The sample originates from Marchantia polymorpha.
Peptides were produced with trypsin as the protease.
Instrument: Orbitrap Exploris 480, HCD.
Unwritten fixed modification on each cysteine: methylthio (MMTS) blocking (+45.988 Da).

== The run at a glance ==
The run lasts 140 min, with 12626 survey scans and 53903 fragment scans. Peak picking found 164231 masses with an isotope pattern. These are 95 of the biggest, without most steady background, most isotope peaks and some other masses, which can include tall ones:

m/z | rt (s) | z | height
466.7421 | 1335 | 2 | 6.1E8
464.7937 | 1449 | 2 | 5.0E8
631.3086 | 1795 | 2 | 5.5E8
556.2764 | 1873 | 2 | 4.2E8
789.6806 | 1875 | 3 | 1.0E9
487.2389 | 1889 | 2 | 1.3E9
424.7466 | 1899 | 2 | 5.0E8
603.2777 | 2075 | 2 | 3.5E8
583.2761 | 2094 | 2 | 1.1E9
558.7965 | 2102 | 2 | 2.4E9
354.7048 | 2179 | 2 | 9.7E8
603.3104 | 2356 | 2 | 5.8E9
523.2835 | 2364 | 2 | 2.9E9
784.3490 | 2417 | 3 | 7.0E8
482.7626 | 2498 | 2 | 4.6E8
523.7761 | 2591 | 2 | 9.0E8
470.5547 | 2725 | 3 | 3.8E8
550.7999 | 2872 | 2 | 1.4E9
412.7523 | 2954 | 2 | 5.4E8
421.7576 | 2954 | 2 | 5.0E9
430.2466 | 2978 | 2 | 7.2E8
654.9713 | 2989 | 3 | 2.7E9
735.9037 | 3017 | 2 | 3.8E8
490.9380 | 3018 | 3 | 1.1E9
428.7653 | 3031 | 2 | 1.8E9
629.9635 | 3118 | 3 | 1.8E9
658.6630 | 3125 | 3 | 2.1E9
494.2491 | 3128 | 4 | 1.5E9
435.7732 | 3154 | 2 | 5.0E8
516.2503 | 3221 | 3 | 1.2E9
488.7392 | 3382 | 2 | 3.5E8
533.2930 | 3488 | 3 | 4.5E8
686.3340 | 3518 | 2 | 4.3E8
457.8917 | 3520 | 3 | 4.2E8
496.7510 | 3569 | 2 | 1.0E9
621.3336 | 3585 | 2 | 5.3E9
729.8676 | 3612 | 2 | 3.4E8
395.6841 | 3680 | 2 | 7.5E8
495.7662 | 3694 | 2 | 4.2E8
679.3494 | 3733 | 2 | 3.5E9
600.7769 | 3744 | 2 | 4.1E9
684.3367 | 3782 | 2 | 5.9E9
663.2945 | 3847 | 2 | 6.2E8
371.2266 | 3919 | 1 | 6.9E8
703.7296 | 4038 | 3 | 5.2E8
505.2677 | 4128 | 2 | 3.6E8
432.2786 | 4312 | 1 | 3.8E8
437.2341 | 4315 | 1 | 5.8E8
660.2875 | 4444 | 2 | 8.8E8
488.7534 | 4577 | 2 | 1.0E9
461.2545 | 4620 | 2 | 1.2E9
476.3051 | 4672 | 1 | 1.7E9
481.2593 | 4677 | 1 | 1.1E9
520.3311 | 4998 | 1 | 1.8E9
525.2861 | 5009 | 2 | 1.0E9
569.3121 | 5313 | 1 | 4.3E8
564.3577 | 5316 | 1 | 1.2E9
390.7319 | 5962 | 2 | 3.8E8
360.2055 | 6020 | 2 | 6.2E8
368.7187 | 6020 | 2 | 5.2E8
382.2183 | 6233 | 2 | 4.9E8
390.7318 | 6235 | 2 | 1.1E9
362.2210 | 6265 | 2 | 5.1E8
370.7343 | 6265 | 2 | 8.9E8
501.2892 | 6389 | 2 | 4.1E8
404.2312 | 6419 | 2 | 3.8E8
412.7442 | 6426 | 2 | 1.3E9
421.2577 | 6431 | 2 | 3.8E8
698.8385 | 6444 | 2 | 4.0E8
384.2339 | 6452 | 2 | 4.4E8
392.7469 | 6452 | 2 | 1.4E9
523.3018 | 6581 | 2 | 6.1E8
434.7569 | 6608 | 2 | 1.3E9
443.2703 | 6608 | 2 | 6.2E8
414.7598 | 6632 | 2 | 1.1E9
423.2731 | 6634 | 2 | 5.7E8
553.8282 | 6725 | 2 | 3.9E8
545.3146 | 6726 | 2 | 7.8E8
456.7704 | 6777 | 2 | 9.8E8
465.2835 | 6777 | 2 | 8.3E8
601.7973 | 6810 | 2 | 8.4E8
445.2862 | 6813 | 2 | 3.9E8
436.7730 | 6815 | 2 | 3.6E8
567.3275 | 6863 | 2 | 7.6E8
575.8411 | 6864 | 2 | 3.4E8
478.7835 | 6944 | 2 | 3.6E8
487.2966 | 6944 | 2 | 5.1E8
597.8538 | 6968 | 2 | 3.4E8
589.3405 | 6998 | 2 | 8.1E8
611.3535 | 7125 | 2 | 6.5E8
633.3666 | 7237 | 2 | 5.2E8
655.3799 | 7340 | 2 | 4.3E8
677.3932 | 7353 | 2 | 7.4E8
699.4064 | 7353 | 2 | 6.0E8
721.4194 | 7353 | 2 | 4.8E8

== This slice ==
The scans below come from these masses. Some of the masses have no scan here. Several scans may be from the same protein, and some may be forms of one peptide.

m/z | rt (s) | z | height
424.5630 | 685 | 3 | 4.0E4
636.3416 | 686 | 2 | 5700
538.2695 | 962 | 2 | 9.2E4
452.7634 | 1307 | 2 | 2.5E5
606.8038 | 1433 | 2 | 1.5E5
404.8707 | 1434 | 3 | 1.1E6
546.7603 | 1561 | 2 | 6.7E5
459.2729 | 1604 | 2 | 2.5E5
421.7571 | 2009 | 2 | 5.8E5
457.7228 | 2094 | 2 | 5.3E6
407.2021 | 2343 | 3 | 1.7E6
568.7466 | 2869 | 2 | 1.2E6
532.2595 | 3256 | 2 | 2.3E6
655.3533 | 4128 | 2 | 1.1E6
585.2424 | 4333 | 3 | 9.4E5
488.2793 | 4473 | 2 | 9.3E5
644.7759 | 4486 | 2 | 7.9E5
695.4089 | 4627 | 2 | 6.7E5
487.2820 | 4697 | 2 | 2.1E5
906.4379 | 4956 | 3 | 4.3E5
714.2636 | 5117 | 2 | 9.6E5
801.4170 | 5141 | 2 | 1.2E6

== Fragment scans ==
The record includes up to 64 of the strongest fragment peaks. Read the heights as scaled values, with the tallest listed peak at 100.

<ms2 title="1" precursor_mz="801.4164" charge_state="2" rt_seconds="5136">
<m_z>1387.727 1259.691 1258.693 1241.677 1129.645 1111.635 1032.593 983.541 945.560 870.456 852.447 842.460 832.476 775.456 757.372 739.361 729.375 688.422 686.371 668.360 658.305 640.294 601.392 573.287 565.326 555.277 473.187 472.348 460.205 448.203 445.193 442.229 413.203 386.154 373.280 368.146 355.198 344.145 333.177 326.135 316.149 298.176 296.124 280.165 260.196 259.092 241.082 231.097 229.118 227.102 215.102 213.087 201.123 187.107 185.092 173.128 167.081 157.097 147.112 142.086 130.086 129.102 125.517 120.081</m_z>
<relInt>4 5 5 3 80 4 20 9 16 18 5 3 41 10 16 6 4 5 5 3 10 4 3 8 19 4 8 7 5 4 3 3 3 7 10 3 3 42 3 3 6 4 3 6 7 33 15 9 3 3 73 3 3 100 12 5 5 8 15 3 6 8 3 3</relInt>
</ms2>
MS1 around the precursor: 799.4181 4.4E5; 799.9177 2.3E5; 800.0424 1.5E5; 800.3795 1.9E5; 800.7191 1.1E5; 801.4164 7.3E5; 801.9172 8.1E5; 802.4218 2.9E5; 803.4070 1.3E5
ID: DVEEPSLGSSEVLIK [near certain]
Protein: Enoyl reductase (ER) domain-containing protein (AXG93_620s1240, A0A176VRH3)
Fragment matches:
- 129.10: y(1)-H2O+
- 130.09: y(1)-NH3+
- 147.11: y(1)+
- 157.10: PS-CO internal
- 167.08: PS-H2O internal
- 173.13: SL-CO internal
- 185.09: PS internal
- 187.11: a(2)+
- 201.12: SL internal
- 215.10: b(2)+
- 227.10: EP internal
- 229.12: VE internal
- 231.10: EE-CO internal
- 241.08: EE-H2O internal
- 259.09: EE internal
- 260.20: y(2)+
- 280.17: PSL-H2O internal
- 298.18: PSL internal
- 316.15: a(3)+
- 326.14: b(3)-H2O+
- 344.15: b(3)+
- 355.20: PSLG internal
- 373.28: y(3)+
- 442.23: PSLGS internal
- 445.19: a(4)+
- 472.35: y(4)+
- 473.19: b(4)+
- 565.33: y(11)++
- 601.39: y(5)+
- 688.42: y(6)+
- 775.46: y(7)+
- 832.48: y(8)+
- 945.56: y(9)+
- 1032.59: y(10)+
- 1111.64: y(11)-H2O+
- 1129.65: y(11)+
- 1258.69: y(12)+
- 1259.69: y(12)+ M+1
- 1387.73: y(13)+

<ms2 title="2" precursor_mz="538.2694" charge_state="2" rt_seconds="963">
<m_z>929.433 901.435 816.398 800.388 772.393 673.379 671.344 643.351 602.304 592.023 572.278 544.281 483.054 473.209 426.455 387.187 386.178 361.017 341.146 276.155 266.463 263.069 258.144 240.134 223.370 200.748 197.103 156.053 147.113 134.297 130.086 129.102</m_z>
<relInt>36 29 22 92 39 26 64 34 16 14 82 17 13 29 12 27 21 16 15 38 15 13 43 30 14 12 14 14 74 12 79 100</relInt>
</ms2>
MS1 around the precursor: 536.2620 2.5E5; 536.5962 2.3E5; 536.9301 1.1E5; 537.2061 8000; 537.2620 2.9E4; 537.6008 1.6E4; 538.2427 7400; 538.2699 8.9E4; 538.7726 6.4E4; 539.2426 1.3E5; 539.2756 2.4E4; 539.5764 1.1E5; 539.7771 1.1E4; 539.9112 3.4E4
ID: GRGDSVVEEK [very likely]
Protein: Vacuolar fusion protein MON1 homolog (Mp_4g07110, A0AAF6B7B0)
Fragment matches:
- 129.10: y(1)-H2O+
- 130.09: y(1)-NH3+
- 147.11: y(1)+
- 197.10: b(2)-NH3+
- 258.14: y(2)-H2O+
- 276.16: y(2)+
- 386.18: b(4)+
- 387.19: y(3)-H2O+
- 473.21: b(5)+
- 544.28: a(6)+
- 572.28: b(6)+
- 643.35: a(7)+
- 671.34: b(7)+
- 772.39: a(8)+
- 800.39: b(8)+
- 901.44: a(9)+
- 929.43: b(9)+

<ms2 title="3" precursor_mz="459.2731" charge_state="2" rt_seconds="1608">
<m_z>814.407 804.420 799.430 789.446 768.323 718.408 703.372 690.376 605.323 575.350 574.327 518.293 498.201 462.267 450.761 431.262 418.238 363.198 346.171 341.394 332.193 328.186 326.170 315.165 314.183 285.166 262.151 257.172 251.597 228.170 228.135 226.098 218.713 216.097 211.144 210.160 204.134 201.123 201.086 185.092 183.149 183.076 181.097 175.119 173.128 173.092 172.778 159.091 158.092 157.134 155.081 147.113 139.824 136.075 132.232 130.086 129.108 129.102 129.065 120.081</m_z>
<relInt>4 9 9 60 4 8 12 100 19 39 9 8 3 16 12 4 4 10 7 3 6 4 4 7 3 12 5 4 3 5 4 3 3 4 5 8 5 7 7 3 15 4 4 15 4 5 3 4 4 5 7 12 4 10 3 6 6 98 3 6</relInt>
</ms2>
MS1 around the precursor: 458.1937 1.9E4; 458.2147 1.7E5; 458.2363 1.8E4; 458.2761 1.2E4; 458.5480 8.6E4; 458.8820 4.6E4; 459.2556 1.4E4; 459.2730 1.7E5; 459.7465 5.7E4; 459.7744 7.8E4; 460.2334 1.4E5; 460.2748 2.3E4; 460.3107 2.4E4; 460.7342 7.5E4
ID: KVDLVTSR [near certain]
Protein: Kinesin motor domain-containing protein (AXG93_4413s1040, A0A176W369)
Fragment matches:
- 158.09: y(1)-NH3+
- 173.13: VT-CO internal
- 175.12: y(1)+
- 201.12: VT internal
- 210.16: b(2)-H2O+
- 211.14: b(2)-NH3+
- 228.17: b(2)+
- 262.15: y(2)+
- 326.17: b(3)-NH3+
- 328.19: VDL internal
- 346.17: y(3)-NH3+
- 363.20: y(3)+
- 450.76: parent-NH3++
- 462.27: y(4)+
- 575.35: y(5)+
- 690.38: y(6)+
- 789.45: y(7)+

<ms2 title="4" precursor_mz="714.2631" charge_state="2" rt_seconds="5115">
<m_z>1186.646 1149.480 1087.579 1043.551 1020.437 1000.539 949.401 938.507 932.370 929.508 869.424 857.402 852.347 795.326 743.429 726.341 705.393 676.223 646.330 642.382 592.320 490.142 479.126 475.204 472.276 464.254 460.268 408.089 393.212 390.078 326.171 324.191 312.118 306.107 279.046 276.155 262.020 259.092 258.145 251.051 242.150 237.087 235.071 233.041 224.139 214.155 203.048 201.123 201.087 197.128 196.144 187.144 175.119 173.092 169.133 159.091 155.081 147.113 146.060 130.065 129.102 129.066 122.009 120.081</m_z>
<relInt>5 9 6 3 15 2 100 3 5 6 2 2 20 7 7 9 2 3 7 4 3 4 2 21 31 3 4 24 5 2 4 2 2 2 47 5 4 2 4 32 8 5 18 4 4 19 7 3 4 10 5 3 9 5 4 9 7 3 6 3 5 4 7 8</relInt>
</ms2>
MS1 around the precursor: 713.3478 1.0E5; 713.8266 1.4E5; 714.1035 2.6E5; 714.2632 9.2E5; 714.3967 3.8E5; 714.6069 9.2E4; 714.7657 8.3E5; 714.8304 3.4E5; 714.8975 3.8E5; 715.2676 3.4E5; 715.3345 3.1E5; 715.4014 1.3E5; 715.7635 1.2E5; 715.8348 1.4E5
ID: CEEAPGCGEWVR [near certain]
Protein: Calnexin homolog (Mp_4g06370, A0AAF6B6Z2)
Fragment matches:
- 122.01: a(1)+
- 155.08: PG internal
- 159.09: imm W
- 173.09: EA-CO internal
- 175.12: y(1)+
- 201.09: EA internal
- 251.05: a(2)+
- 259.09: EE internal
- 279.05: b(2)+
- 390.08: b(3)-H2O+
- 408.09: b(3)+
- 460.27: y(3)+
- 475.20: y(8)++
- 479.13: b(4)+
- 490.14: PGCGE internal
- 646.33: y(5)+
- 676.22: PGCGEW internal
- 795.33: y(6)+
- 852.35: y(7)+
- 932.37: y(8)-NH3+
- 949.40: y(8)+
- 1020.44: y(9)+
- 1149.48: y(10)+

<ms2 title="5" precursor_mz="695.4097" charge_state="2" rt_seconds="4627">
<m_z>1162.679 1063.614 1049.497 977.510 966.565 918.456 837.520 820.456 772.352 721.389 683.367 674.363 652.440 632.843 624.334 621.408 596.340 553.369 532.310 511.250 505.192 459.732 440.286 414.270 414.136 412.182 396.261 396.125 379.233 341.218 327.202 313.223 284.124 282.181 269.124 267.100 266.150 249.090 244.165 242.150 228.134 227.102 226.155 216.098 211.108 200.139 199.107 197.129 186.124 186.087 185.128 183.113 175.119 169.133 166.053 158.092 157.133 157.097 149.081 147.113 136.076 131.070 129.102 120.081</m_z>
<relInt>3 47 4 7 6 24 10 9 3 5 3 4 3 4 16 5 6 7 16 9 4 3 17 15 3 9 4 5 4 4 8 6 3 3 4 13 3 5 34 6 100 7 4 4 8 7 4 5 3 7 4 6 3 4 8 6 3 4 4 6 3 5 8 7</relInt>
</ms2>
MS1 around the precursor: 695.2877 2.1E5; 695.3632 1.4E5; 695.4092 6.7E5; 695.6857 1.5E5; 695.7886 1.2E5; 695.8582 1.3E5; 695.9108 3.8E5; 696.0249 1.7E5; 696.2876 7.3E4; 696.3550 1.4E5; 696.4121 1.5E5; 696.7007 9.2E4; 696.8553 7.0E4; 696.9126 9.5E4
ID: INVPEGQVLPVPK [near certain]
Protein: Enoyl reductase (ER) domain-containing protein (AXG93_620s1240, A0A176VRH3)
Fragment matches:
- 129.10: y(1)-H2O+
- 147.11: y(1)+
- 158.09: GQ-CO internal
- 169.13: VP-CO internal
- 186.09: GQ internal
- 197.13: VP internal
- 199.11: PE-CO internal
- 200.14: a(2)+
- 211.11: b(2)-NH3+
- 226.16: y(2)-H2O+
- 227.10: PE internal
- 228.13: b(2)+
- 244.17: y(2)+
- 284.12: PEG internal
- 327.20: b(3)+
- 341.22: QVL internal
- 412.18: PEGQ internal
- 440.29: y(4)+
- 511.25: PEGQV internal
- 532.31: y(10)++
- 553.37: y(5)+
- 624.33: PEGQVL internal
- 652.44: y(6)+
- 837.52: y(8)+
- 966.57: y(9)+
- 1063.61: y(10)+
- 1162.68: y(11)+

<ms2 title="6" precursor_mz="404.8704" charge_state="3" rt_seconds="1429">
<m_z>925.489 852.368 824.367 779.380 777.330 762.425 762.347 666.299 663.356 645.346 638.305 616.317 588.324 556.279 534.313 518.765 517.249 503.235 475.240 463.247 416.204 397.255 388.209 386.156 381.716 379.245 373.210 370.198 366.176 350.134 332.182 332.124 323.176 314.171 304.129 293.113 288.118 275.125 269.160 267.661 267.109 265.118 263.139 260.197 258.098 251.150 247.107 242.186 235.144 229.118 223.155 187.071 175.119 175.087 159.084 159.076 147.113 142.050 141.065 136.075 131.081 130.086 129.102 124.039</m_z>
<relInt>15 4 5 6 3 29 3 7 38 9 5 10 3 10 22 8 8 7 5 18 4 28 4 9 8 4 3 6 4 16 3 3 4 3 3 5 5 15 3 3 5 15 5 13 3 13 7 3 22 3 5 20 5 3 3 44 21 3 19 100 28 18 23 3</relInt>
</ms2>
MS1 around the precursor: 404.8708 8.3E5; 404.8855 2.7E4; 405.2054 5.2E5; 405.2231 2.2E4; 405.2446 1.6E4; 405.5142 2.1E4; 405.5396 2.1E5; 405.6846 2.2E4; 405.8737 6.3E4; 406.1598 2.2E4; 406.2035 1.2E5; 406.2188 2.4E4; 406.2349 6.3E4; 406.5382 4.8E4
ID: TGEYVEHHLK [near certain]
Protein: Calnexin homolog (Mp_4g06370, A0AAF6B6Z2)
Fragment matches:
- 129.10: y(1)-H2O+
- 130.09: y(1)-NH3+
- 131.08: a(2)+
- 136.08: imm Y
- 141.07: b(2)-H2O+
- 147.11: y(1)+
- 159.08: b(2)+
- 187.07: GE internal
- 223.16: HL-CO internal
- 229.12: VE internal
- 235.14: YV-CO internal
- 242.19: y(2)-H2O+
- 251.15: HL internal
- 260.20: y(2)+
- 263.14: YV internal
- 265.12: EY-CO internal
- 267.11: EH internal
- 267.66: y(4)++
- 275.13: HH internal
- 288.12: b(3)+
- 293.11: EY internal
- 323.18: y(5)-H2O++
- 332.12: GEY-H2O internal
- 332.18: y(5)++
- 350.13: GEY internal
- 366.18: VEH internal
- 379.25: y(3)-H2O+
- 381.72: y(6)++
- 388.21: HHL internal
- 397.26: y(3)+
- 463.25: y(7)++
- 503.24: VEHH internal
- 517.25: EHHL internal
- 518.77: y(8)-H2O++
- 534.31: y(4)+
- 556.28: y(9)++
- 645.35: y(5)-H2O+
- 663.36: y(5)+
- 762.43: y(6)+
- 925.49: y(7)+

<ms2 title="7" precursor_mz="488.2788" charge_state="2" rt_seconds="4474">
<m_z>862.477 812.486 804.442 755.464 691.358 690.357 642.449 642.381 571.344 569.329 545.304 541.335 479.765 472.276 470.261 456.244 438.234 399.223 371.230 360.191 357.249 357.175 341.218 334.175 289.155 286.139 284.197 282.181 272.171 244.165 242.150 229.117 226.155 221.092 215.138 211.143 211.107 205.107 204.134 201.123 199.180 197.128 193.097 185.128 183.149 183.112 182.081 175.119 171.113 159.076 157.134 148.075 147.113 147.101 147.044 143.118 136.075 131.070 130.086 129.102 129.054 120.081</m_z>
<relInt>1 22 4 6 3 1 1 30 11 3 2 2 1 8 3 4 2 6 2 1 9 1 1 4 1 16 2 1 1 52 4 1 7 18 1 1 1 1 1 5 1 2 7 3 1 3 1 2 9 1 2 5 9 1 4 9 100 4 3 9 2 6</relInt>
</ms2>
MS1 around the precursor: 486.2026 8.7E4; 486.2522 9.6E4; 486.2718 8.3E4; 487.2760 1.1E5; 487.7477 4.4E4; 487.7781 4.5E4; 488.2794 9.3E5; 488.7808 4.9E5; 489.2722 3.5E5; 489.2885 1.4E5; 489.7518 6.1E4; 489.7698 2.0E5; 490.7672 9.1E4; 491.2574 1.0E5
ID: YGIAVDLPK [near certain]
Protein: Calnexin homolog (Mp_4g06370, A0AAF6B6Z2)
Fragment matches:
- 129.10: y(1)-H2O+
- 130.09: y(1)-NH3+
- 136.08: imm Y
- 143.12: GI-CO internal
- 147.11: y(1)+
- 157.13: IA-CO internal
- 171.11: GI internal
- 183.15: LP-CO internal
- 185.13: IA internal
- 193.10: a(2)+
- 201.12: DL-CO internal
- 211.14: LP internal
- 221.09: b(2)+
- 226.16: y(2)-H2O+
- 229.12: DL internal
- 242.15: GIA internal
- 244.17: y(2)+
- 284.20: IAV internal
- 286.14: AVD internal
- 334.18: b(3)+
- 341.22: GIAV internal
- 357.25: y(3)+
- 399.22: IAVD internal
- 472.28: y(4)+
- 479.77: parent-NH3++
- 571.34: y(5)+
- 642.38: y(6)+
- 755.46: y(7)+
- 812.49: y(8)+

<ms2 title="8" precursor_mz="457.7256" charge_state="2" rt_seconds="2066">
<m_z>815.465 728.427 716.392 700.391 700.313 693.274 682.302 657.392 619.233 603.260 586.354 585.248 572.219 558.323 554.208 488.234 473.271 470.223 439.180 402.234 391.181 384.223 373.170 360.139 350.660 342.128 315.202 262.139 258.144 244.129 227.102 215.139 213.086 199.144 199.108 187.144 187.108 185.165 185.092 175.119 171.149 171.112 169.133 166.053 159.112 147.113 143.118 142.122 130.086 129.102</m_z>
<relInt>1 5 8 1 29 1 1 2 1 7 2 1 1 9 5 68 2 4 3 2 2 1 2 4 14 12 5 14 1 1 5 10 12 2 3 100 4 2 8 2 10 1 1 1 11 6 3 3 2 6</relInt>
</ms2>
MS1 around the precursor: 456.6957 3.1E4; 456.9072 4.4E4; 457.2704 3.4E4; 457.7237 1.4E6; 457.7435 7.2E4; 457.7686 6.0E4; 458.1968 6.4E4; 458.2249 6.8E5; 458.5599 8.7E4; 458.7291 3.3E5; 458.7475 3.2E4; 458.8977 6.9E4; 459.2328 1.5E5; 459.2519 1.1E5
ID: TIPDPEDK [near certain]
Protein: Calnexin homolog (Mp_4g06370, A0AAF6B6Z2)
Fragment matches:
- 129.10: y(1)-H2O+
- 130.09: y(1)-NH3+
- 147.11: y(1)+
- 185.09: PD-CO internal
- 187.14: a(2)+
- 199.11: PE-CO internal
- 213.09: PD internal
- 215.14: b(2)+
- 227.10: PE internal
- 244.13: y(2)-H2O+
- 262.14: y(2)+
- 342.13: DPE internal
- 350.66: y(6)++
- 373.17: y(3)-H2O+
- 391.18: y(3)+
- 439.18: PDPE internal
- 470.22: y(4)-H2O+
- 488.23: y(4)+
- 554.21: PDPED internal
- 585.25: y(5)-H2O+
- 603.26: y(5)+
- 682.30: y(6)-H2O+
- 700.31: y(6)+
Likely co-fragmented peptide: SVAAIASPAK (2+, m/z 457.77): b(2)+ 187.11, b(3)+ 258.14, y(3)+ 315.20, y(4)+ 402.23, y(5)+ 473.27, y(6)+ 586.35, y(7)+ 657.39, y(8)+ 728.43

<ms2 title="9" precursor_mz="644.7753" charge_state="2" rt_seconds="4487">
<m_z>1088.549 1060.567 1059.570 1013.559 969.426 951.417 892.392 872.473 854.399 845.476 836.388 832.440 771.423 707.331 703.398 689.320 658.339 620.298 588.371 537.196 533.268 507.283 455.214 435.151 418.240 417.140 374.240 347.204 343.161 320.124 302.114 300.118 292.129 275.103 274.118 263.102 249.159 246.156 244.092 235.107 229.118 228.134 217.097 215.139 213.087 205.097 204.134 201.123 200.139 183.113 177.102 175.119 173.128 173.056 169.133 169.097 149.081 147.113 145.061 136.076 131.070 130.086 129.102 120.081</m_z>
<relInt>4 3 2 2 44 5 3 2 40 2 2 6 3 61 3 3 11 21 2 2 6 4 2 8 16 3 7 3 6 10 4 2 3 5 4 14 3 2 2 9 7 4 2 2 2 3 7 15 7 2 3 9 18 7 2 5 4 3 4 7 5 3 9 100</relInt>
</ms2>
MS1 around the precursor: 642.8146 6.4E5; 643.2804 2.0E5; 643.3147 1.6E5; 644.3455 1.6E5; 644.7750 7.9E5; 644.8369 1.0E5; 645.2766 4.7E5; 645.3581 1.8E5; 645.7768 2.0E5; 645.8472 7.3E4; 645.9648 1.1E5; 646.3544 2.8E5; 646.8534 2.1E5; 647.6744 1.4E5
ID: DGFDFSSDATAR [near certain]
Protein: VHS domain-containing protein (AXG93_3005s1230, A0A176WLE0)
Fragment matches:
- 120.08: imm F
- 145.06: a(2)+
- 173.06: b(2)+
- 175.12: y(1)+
- 177.10: GF-CO internal
- 205.10: GF internal
- 217.10: FS-H2O internal
- 235.11: FS internal
- 246.16: y(2)+
- 263.10: FD internal
- 292.13: a(3)+
- 302.11: b(3)-H2O+
- 320.12: b(3)+
- 347.20: y(3)+
- 417.14: b(4)-H2O+
- 418.24: y(4)+
- 435.15: b(4)+
- 533.27: y(5)+
- 620.30: y(6)+
- 689.32: y(7)-H2O+
- 707.33: y(7)+
- 836.39: y(8)-H2O+
- 854.40: y(8)+
- 951.42: y(9)-H2O+
- 969.43: y(9)+

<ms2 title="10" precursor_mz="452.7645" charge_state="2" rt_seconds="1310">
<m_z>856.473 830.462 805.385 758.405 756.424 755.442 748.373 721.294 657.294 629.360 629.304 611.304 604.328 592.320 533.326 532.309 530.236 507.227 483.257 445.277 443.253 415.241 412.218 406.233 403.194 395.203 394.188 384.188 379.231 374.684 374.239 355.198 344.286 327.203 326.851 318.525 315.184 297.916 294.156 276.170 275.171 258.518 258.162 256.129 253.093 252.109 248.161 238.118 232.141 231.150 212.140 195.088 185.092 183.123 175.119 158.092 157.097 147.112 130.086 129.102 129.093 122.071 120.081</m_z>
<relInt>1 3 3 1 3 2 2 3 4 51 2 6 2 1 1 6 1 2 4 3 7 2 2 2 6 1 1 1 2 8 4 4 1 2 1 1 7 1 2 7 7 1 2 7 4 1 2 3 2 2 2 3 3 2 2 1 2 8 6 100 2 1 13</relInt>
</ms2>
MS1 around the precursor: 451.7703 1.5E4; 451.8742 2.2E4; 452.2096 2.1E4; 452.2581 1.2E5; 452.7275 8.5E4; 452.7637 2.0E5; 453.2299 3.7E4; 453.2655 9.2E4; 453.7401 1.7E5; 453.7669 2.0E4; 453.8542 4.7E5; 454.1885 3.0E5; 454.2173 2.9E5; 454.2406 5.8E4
ID: FKPSAVGAK [near certain]
Protein: Uncharacterized protein (AXG93_509s1020, A0A679DY22)
Fragment matches:
- 120.08: imm F
- 129.10: y(1)-H2O+
- 130.09: y(1)-NH3+
- 147.11: y(1)+
- 238.12: PSA-H2O internal
- 256.13: PSA internal
- 258.16: b(2)-H2O+
- 275.17: y(3)+
- 276.17: b(2)+
- 315.18: y(7)++
- 355.20: PSAV internal
- 374.24: y(4)+
- 379.23: y(8)++
- 412.22: PSAVG internal
- 445.28: y(5)+
- 483.26: PSAVGA internal
- 532.31: y(6)+
- 629.36: y(7)+

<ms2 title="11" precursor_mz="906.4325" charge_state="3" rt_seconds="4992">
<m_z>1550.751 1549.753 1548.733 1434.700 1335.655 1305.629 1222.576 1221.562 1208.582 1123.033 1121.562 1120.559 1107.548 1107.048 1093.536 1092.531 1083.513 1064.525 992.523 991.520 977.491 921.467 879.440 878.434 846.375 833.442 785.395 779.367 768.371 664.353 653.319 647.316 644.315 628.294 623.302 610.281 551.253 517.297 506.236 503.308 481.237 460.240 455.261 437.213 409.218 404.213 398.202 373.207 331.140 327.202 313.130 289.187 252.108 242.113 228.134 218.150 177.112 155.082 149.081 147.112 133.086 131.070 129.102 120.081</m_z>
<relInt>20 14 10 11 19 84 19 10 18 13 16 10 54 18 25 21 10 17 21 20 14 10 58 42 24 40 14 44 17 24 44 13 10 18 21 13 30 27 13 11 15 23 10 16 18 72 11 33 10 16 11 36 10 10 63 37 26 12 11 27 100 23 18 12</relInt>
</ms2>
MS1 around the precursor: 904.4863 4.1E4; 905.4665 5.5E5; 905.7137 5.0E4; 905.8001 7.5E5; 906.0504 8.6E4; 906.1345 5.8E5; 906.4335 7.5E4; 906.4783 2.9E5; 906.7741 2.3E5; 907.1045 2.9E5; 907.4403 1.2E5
ID: unassigned

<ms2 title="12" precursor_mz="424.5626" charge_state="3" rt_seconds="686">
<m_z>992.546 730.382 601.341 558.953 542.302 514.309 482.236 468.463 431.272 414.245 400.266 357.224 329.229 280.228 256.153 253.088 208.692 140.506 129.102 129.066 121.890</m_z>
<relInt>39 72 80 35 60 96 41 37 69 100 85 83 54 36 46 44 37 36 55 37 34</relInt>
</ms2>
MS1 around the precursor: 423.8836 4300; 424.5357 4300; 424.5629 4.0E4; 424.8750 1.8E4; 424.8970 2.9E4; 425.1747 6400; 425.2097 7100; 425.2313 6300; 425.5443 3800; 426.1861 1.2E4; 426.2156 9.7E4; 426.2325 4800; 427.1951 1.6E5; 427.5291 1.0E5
ID: RSLGQESNRPK [very likely]
Protein: Cohesin subunit SA-3 (AXG93_1154s1680, A0A176WT40)
Fragment matches:
- 129.10: y(1)-H2O+
- 329.23: a(3)+
- 357.22: b(3)+
- 400.27: y(3)+
- 414.25: b(4)+
- 514.31: y(4)+
- 542.30: b(5)+
- 601.34: y(5)+
- 730.38: y(6)+

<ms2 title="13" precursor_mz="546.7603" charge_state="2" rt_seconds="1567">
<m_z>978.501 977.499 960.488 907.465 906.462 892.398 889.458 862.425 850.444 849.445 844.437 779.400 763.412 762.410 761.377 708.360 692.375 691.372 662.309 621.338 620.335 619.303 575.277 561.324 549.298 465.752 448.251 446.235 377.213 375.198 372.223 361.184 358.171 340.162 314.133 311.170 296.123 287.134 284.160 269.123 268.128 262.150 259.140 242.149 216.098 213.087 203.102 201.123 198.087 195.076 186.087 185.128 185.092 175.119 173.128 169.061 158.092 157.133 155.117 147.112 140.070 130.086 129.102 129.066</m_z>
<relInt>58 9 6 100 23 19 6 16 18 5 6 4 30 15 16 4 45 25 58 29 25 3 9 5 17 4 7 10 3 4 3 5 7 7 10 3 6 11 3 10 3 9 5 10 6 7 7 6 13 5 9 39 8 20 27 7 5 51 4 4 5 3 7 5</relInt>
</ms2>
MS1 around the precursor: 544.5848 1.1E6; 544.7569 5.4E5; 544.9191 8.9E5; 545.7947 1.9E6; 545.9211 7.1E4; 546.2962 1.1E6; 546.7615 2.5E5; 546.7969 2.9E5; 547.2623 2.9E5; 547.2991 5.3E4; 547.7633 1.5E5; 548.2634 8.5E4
ID: ETTVSEAAER [near certain]
Protein: Kinesin motor domain-containing protein (AXG93_4413s1040, A0A176W369)
Fragment matches:
- 158.09: y(1)-NH3+
- 175.12: y(1)+
- 203.10: a(2)+
- 213.09: b(2)-H2O+
- 287.13: y(2)-NH3+
- 314.13: b(3)-H2O+
- 358.17: y(3)-NH3+
- 375.20: y(3)+
- 446.24: y(4)+
- 575.28: y(5)+
- 662.31: y(6)+
- 761.38: y(7)+
- 862.43: y(8)+
Likely co-fragmented peptide: IAGSAAATATTR (2+, m/z 545.80): b(2)+ 185.13, b(3)+ 242.15, y(3)+ 377.21, y(4)+ 448.25, y(5)+ 549.30, y(6)+ 620.34, y(7)+ 691.37, y(8)+ 762.41, y(9)+ 849.45, y(10)+ 906.46, y(11)+ 977.50

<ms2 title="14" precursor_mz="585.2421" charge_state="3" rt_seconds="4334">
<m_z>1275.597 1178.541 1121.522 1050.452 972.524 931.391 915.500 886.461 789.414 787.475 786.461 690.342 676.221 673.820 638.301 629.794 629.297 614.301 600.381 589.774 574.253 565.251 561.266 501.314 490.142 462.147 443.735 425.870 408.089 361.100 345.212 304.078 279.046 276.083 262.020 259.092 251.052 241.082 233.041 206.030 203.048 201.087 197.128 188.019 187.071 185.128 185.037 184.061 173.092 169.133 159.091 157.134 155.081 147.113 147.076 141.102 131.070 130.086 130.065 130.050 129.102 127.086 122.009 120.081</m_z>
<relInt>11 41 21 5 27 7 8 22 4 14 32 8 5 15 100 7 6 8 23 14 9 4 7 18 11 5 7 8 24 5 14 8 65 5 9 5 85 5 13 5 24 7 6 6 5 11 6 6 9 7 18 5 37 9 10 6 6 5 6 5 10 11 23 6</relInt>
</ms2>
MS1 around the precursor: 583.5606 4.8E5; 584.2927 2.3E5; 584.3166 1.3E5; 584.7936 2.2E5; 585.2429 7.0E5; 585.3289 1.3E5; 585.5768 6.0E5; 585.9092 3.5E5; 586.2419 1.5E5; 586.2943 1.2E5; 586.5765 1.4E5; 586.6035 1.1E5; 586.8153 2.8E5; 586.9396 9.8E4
Against scan 4, the neutral mass is about 326.19 Da heavier. The peaks in common include that scan's b(2)+ and b(3)+. Moved by the same mass: scan 4's y(1)+ to 501.31 (y(4)+ here), y(3)+ to 786.46 (y(6)+ here), y(5)+ to 972.52 (y(8)+ here), y(6)+ to 1121.52 (y(9)+ here), y(7)+ to 1178.54 (y(10)+ here).
ID: CEEAPGCGEWVRPTK [near certain]
Protein: Calnexin homolog (Mp_4g06370, A0AAF6B6Z2)
Fragment matches:
- 122.01: a(1)+
- 127.09: PG-CO internal
- 129.10: y(1)-H2O+
- 130.09: y(1)-NH3+
- 147.11: y(1)+
- 155.08: PG internal
- 159.09: imm W
- 173.09: EA-CO internal
- 187.07: GE internal
- 201.09: EA internal
- 241.08: EE-H2O internal
- 251.05: a(2)+
- 259.09: EE internal
- 279.05: b(2)+
- 304.08: PGC internal
- 345.21: y(3)+
- 361.10: PGCG internal
- 408.09: b(3)+
- 490.14: PGCGE internal
- 501.31: y(4)+
- 561.27: y(9)++
- 589.77: y(10)++
- 600.38: y(5)+
- 629.30: y(11)-H2O++
- 629.79: y(11)-NH3++
- 638.30: y(11)++
- 673.82: y(12)++
- 676.22: PGCGEW internal
- 786.46: y(6)+
- 915.50: y(7)+
- 972.52: y(8)+
- 1121.52: y(9)+
- 1178.54: y(10)+
- 1275.60: y(11)+

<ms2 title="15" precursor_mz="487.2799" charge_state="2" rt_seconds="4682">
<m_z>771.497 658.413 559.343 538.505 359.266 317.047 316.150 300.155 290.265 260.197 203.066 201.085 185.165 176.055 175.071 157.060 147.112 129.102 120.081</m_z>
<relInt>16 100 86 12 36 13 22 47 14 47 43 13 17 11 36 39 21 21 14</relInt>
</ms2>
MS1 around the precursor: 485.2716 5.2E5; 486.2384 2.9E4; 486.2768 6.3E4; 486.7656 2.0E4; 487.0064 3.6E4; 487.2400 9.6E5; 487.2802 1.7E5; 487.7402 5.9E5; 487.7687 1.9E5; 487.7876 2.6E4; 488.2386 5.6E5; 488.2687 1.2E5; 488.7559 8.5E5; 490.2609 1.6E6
ID: SDIVAEVLK [near certain]
Protein: Enoyl reductase (ER) domain-containing protein (AXG93_620s1240, A0A176VRH3)
Fragment matches:
- 129.10: y(1)-H2O+
- 147.11: y(1)+
- 175.07: a(2)+
- 201.09: AE internal
- 203.07: b(2)+
- 260.20: y(2)+
- 300.16: VAE internal
- 316.15: b(3)+
- 359.27: y(3)+
- 559.34: y(5)+
- 658.41: y(6)+
- 771.50: y(7)+

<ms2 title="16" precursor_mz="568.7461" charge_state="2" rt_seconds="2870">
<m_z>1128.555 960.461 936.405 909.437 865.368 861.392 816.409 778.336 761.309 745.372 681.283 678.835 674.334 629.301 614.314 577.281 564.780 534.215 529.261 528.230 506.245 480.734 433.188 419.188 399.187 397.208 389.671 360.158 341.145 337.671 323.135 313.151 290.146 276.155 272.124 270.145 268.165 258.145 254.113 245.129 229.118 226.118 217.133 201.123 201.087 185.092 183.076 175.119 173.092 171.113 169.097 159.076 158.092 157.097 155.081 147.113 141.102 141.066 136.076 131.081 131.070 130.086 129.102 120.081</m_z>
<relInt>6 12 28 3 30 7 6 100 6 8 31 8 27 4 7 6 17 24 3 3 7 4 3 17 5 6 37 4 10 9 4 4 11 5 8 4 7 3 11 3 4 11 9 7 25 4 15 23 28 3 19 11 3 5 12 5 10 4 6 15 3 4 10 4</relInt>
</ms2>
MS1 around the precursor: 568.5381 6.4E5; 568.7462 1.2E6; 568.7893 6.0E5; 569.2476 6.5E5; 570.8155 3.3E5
ID: EAASPFDEDR [near certain]
Protein: peptidylprolyl isomerase (AXG93_3678s1060, A0A176W7Y0)
Fragment matches:
- 120.08: imm F
- 131.08: AS-CO internal
- 141.07: AS-H2O internal
- 157.10: SP-CO internal
- 158.09: y(1)-NH3+
- 159.08: AS internal
- 173.09: a(2)+
- 175.12: y(1)+
- 183.08: b(2)-H2O+
- 185.09: SP internal
- 201.09: b(2)+
- 217.13: PF-CO internal
- 245.13: PF internal
- 254.11: b(3)-H2O+
- 272.12: b(3)+
- 290.15: y(2)+
- 341.15: y(5)++
- 389.67: y(6)++
- 419.19: y(3)+
- 433.19: y(7)++
- 534.22: y(4)+
- 681.28: y(5)+
- 761.31: y(6)-NH3+
- 778.34: y(6)+
- 865.37: y(7)+
- 936.41: y(8)+
Likely co-fragmented peptide: KKDTSGEDVPAVEVAAPATEEK (4+, m/z 568.54): y(1)+ 147.11, y(2)+ 276.16, y(4)+ 506.25, y(5)+ 577.28, y(6)+ 674.33, y(7)+ 745.37, y(8)+ 816.41, b(8)+ 861.39, b(9)+ 960.46, b(11)+ 1128.56

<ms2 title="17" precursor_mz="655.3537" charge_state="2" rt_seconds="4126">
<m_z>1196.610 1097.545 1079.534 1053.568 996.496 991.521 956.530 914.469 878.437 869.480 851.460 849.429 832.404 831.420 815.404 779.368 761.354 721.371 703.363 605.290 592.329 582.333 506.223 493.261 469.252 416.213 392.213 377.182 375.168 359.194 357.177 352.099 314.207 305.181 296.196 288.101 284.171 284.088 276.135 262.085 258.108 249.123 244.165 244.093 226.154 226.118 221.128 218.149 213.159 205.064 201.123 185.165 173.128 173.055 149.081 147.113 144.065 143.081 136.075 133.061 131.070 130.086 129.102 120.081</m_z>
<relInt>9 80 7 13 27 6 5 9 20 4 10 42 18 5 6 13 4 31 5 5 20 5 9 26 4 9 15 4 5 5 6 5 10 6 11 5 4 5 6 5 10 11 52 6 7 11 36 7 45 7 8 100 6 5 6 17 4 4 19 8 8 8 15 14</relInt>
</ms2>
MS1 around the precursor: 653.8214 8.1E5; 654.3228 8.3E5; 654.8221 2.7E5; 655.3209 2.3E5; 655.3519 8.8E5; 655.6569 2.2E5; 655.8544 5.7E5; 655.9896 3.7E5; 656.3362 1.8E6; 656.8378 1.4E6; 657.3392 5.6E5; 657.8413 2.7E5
ID: IVTFQEVTSSAK [near certain]
Protein: Kinesin motor domain-containing protein (AXG93_4413s1040, A0A176W369)
Fragment matches:
- 120.08: imm F
- 129.10: y(1)-H2O+
- 130.09: y(1)-NH3+
- 147.11: y(1)+
- 185.17: a(2)+
- 201.12: y(2)-NH3+
- 213.16: b(2)+
- 218.15: y(2)+
- 221.13: TF-CO internal
- 249.12: TF internal
- 258.11: QE internal
- 276.14: FQ internal
- 296.20: b(3)-H2O+
- 305.18: y(3)+
- 314.21: b(3)+
- 357.18: QEV internal
- 377.18: TFQ internal
- 392.21: y(4)+
- 416.21: y(8)-H2O++
- 493.26: y(5)+
- 506.22: TFQE internal
- 592.33: y(6)+
- 703.36: y(7)-H2O+
- 721.37: y(7)+
- 831.42: y(8)-H2O+
- 832.40: y(8)-NH3+
- 849.43: y(8)+
- 996.50: y(9)+
- 1079.53: y(10)-H2O+
- 1097.55: y(10)+
- 1196.61: y(11)+

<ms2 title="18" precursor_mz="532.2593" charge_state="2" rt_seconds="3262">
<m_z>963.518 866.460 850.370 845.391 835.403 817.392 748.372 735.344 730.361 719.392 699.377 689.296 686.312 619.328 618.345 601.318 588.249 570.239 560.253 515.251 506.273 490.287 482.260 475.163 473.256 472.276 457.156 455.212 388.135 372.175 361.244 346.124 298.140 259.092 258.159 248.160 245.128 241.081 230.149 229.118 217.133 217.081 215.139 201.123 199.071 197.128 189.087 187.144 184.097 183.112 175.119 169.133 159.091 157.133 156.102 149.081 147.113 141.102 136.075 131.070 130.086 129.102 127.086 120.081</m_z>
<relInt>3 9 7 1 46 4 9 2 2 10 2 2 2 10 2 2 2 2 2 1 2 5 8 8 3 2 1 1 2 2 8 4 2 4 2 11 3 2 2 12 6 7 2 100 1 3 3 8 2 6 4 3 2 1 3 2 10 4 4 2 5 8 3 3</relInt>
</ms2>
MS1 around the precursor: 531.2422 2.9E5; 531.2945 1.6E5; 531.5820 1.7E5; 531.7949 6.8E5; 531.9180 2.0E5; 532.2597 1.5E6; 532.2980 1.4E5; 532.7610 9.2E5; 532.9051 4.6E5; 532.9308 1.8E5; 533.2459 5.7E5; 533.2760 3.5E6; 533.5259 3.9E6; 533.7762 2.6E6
ID: DLSEEELTK [near certain]
Protein: 30S ribosomal protein S13, chloroplastic (Mp_1g18230, A0AAF6ARH4)
Fragment matches:
- 129.10: y(1)-H2O+
- 130.09: y(1)-NH3+
- 147.11: y(1)+
- 187.14: LT-CO internal
- 189.09: SE-CO internal
- 197.13: LT-H2O internal
- 199.07: SE-H2O internal
- 201.12: a(2)+
- 215.14: LT internal
- 217.08: SE internal
- 229.12: b(2)+
- 230.15: y(2)-H2O+
- 241.08: EE-H2O internal
- 248.16: y(2)+
- 259.09: EE internal
- 298.14: b(3)-H2O+
- 346.12: SEE internal
- 361.24: y(3)+
- 372.18: EEL internal
- 388.14: EEE internal
- 472.28: y(4)-H2O+
- 473.26: y(4)-NH3+
- 475.16: SEEE internal
- 490.29: y(4)+
- 601.32: y(5)-H2O+
- 619.33: y(5)+
- 730.36: y(6)-H2O+
- 748.37: y(6)+
- 817.39: y(7)-H2O+
- 835.40: y(7)+

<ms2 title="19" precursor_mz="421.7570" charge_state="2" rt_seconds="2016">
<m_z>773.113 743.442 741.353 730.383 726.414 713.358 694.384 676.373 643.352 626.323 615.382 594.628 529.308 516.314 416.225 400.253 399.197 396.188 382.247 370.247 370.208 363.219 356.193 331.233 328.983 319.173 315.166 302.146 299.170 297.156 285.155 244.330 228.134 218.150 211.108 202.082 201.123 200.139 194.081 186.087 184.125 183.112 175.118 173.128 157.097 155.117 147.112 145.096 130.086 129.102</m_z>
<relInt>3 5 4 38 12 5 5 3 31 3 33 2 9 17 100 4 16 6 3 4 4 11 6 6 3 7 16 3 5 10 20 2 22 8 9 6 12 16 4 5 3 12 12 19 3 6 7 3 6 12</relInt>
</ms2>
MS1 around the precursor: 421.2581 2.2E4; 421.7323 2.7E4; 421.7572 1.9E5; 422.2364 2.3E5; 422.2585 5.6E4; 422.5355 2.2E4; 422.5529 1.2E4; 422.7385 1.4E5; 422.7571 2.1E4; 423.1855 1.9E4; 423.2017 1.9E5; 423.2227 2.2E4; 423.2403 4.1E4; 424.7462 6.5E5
ID: VQVGQIAK [near certain]
Protein: RING-type domain-containing protein (AXG93_3102s1390, A0A176WA67)
Fragment matches:
- 129.10: y(1)-H2O+
- 130.09: y(1)-NH3+
- 147.11: y(1)+
- 200.14: a(2)+
- 201.12: y(2)-NH3+
- 211.11: b(2)-NH3+
- 218.15: y(2)+
- 228.13: b(2)+
- 285.16: QVG internal
- 299.17: GQI internal
- 331.23: y(3)+
- 370.21: GQIA internal
- 516.31: y(5)+
- 615.38: y(6)+
- 726.41: y(7)-NH3+
- 743.44: y(7)+
Likely co-fragmented peptide: LSNIPGSR (2+, m/z 422.24): y(1)+ 175.12, b(3)+ 315.17, y(3)+ 319.17, y(4)+ 416.23, y(5)+ 529.31, y(6)+ 643.35, y(7)+ 730.38

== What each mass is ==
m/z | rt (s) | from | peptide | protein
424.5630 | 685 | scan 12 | RSLGQESNRPK | Cohesin subunit SA-3 (A0A176WT40)
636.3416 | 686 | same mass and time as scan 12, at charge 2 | RSLGQESNRPK | Cohesin subunit SA-3 (A0A176WT40)
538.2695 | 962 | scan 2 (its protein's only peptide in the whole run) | GRGDSVVEEK | Vacuolar fusion protein MON1 homolog (A0AAF6B7B0) (rests on one peptide)
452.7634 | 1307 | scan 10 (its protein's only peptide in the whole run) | FKPSAVGAK | Uncharacterized protein (A0A679DY22) (rests on one peptide)
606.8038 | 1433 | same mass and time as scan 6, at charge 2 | TGEYVEHHLK | Calnexin homolog (A0AAF6B6Z2)
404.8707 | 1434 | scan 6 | TGEYVEHHLK | Calnexin homolog (A0AAF6B6Z2)
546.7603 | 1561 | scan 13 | ETTVSEAAER | Kinesin motor domain-containing protein (A0A176W369)
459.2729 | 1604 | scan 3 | KVDLVTSR | Kinesin motor domain-containing protein (A0A176W369)
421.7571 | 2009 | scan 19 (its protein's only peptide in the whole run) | VQVGQIAK | RING-type domain-containing protein (A0A176WA67) (rests on one peptide)
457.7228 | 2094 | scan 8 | TIPDPEDK | Calnexin homolog (A0AAF6B6Z2)
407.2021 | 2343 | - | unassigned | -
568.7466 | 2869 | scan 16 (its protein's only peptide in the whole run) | EAASPFDEDR | peptidylprolyl isomerase (A0A176W7Y0) (rests on one peptide)
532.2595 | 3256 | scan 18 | DLSEEELTK | 30S ribosomal protein S13, chloroplastic (A0AAF6ARH4)
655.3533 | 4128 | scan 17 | IVTFQEVTSSAK | Kinesin motor domain-containing protein (A0A176W369)
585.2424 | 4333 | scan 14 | CEEAPGCGEWVRPTK | Calnexin homolog (A0AAF6B6Z2)
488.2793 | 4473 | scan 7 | YGIAVDLPK | Calnexin homolog (A0AAF6B6Z2)
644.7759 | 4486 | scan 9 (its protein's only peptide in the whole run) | DGFDFSSDATAR | VHS domain-containing protein (A0A176WLE0) (rests on one peptide)
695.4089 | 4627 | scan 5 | INVPEGQVLPVPK | Enoyl reductase (ER) domain-containing protein (A0A176VRH3)
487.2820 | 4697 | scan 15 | SDIVAEVLK | Enoyl reductase (ER) domain-containing protein (A0A176VRH3)
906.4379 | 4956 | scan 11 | unassigned | -
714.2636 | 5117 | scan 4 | CEEAPGCGEWVR | Calnexin homolog (A0AAF6B6Z2)
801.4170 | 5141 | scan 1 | DVEEPSLGSSEVLIK | Enoyl reductase (ER) domain-containing protein (A0A176VRH3)

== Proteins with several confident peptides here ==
- Scans 1, 5 and 15: 3 peptides of Enoyl reductase (ER) domain-containing protein (AXG93_620s1240, A0A176VRH3). These scans cover residues 39-53, 118-130 and 293-301 of its 345 residues.
- Scans 3, 13 and 17: 3 peptides of Kinesin motor domain-containing protein (AXG93_4413s1040, A0A176W369). These scans cover residues 749-756, 762-771 and 775-786 of its 1016 residues.
- Scans 4, 6, 7, 8 and 14: 5 peptides of Calnexin homolog (Mp_4g06370, A0AAF6B6Z2). These scans cover residues 74-82, 157-166, 218-225 and 303-317 of its 539 residues.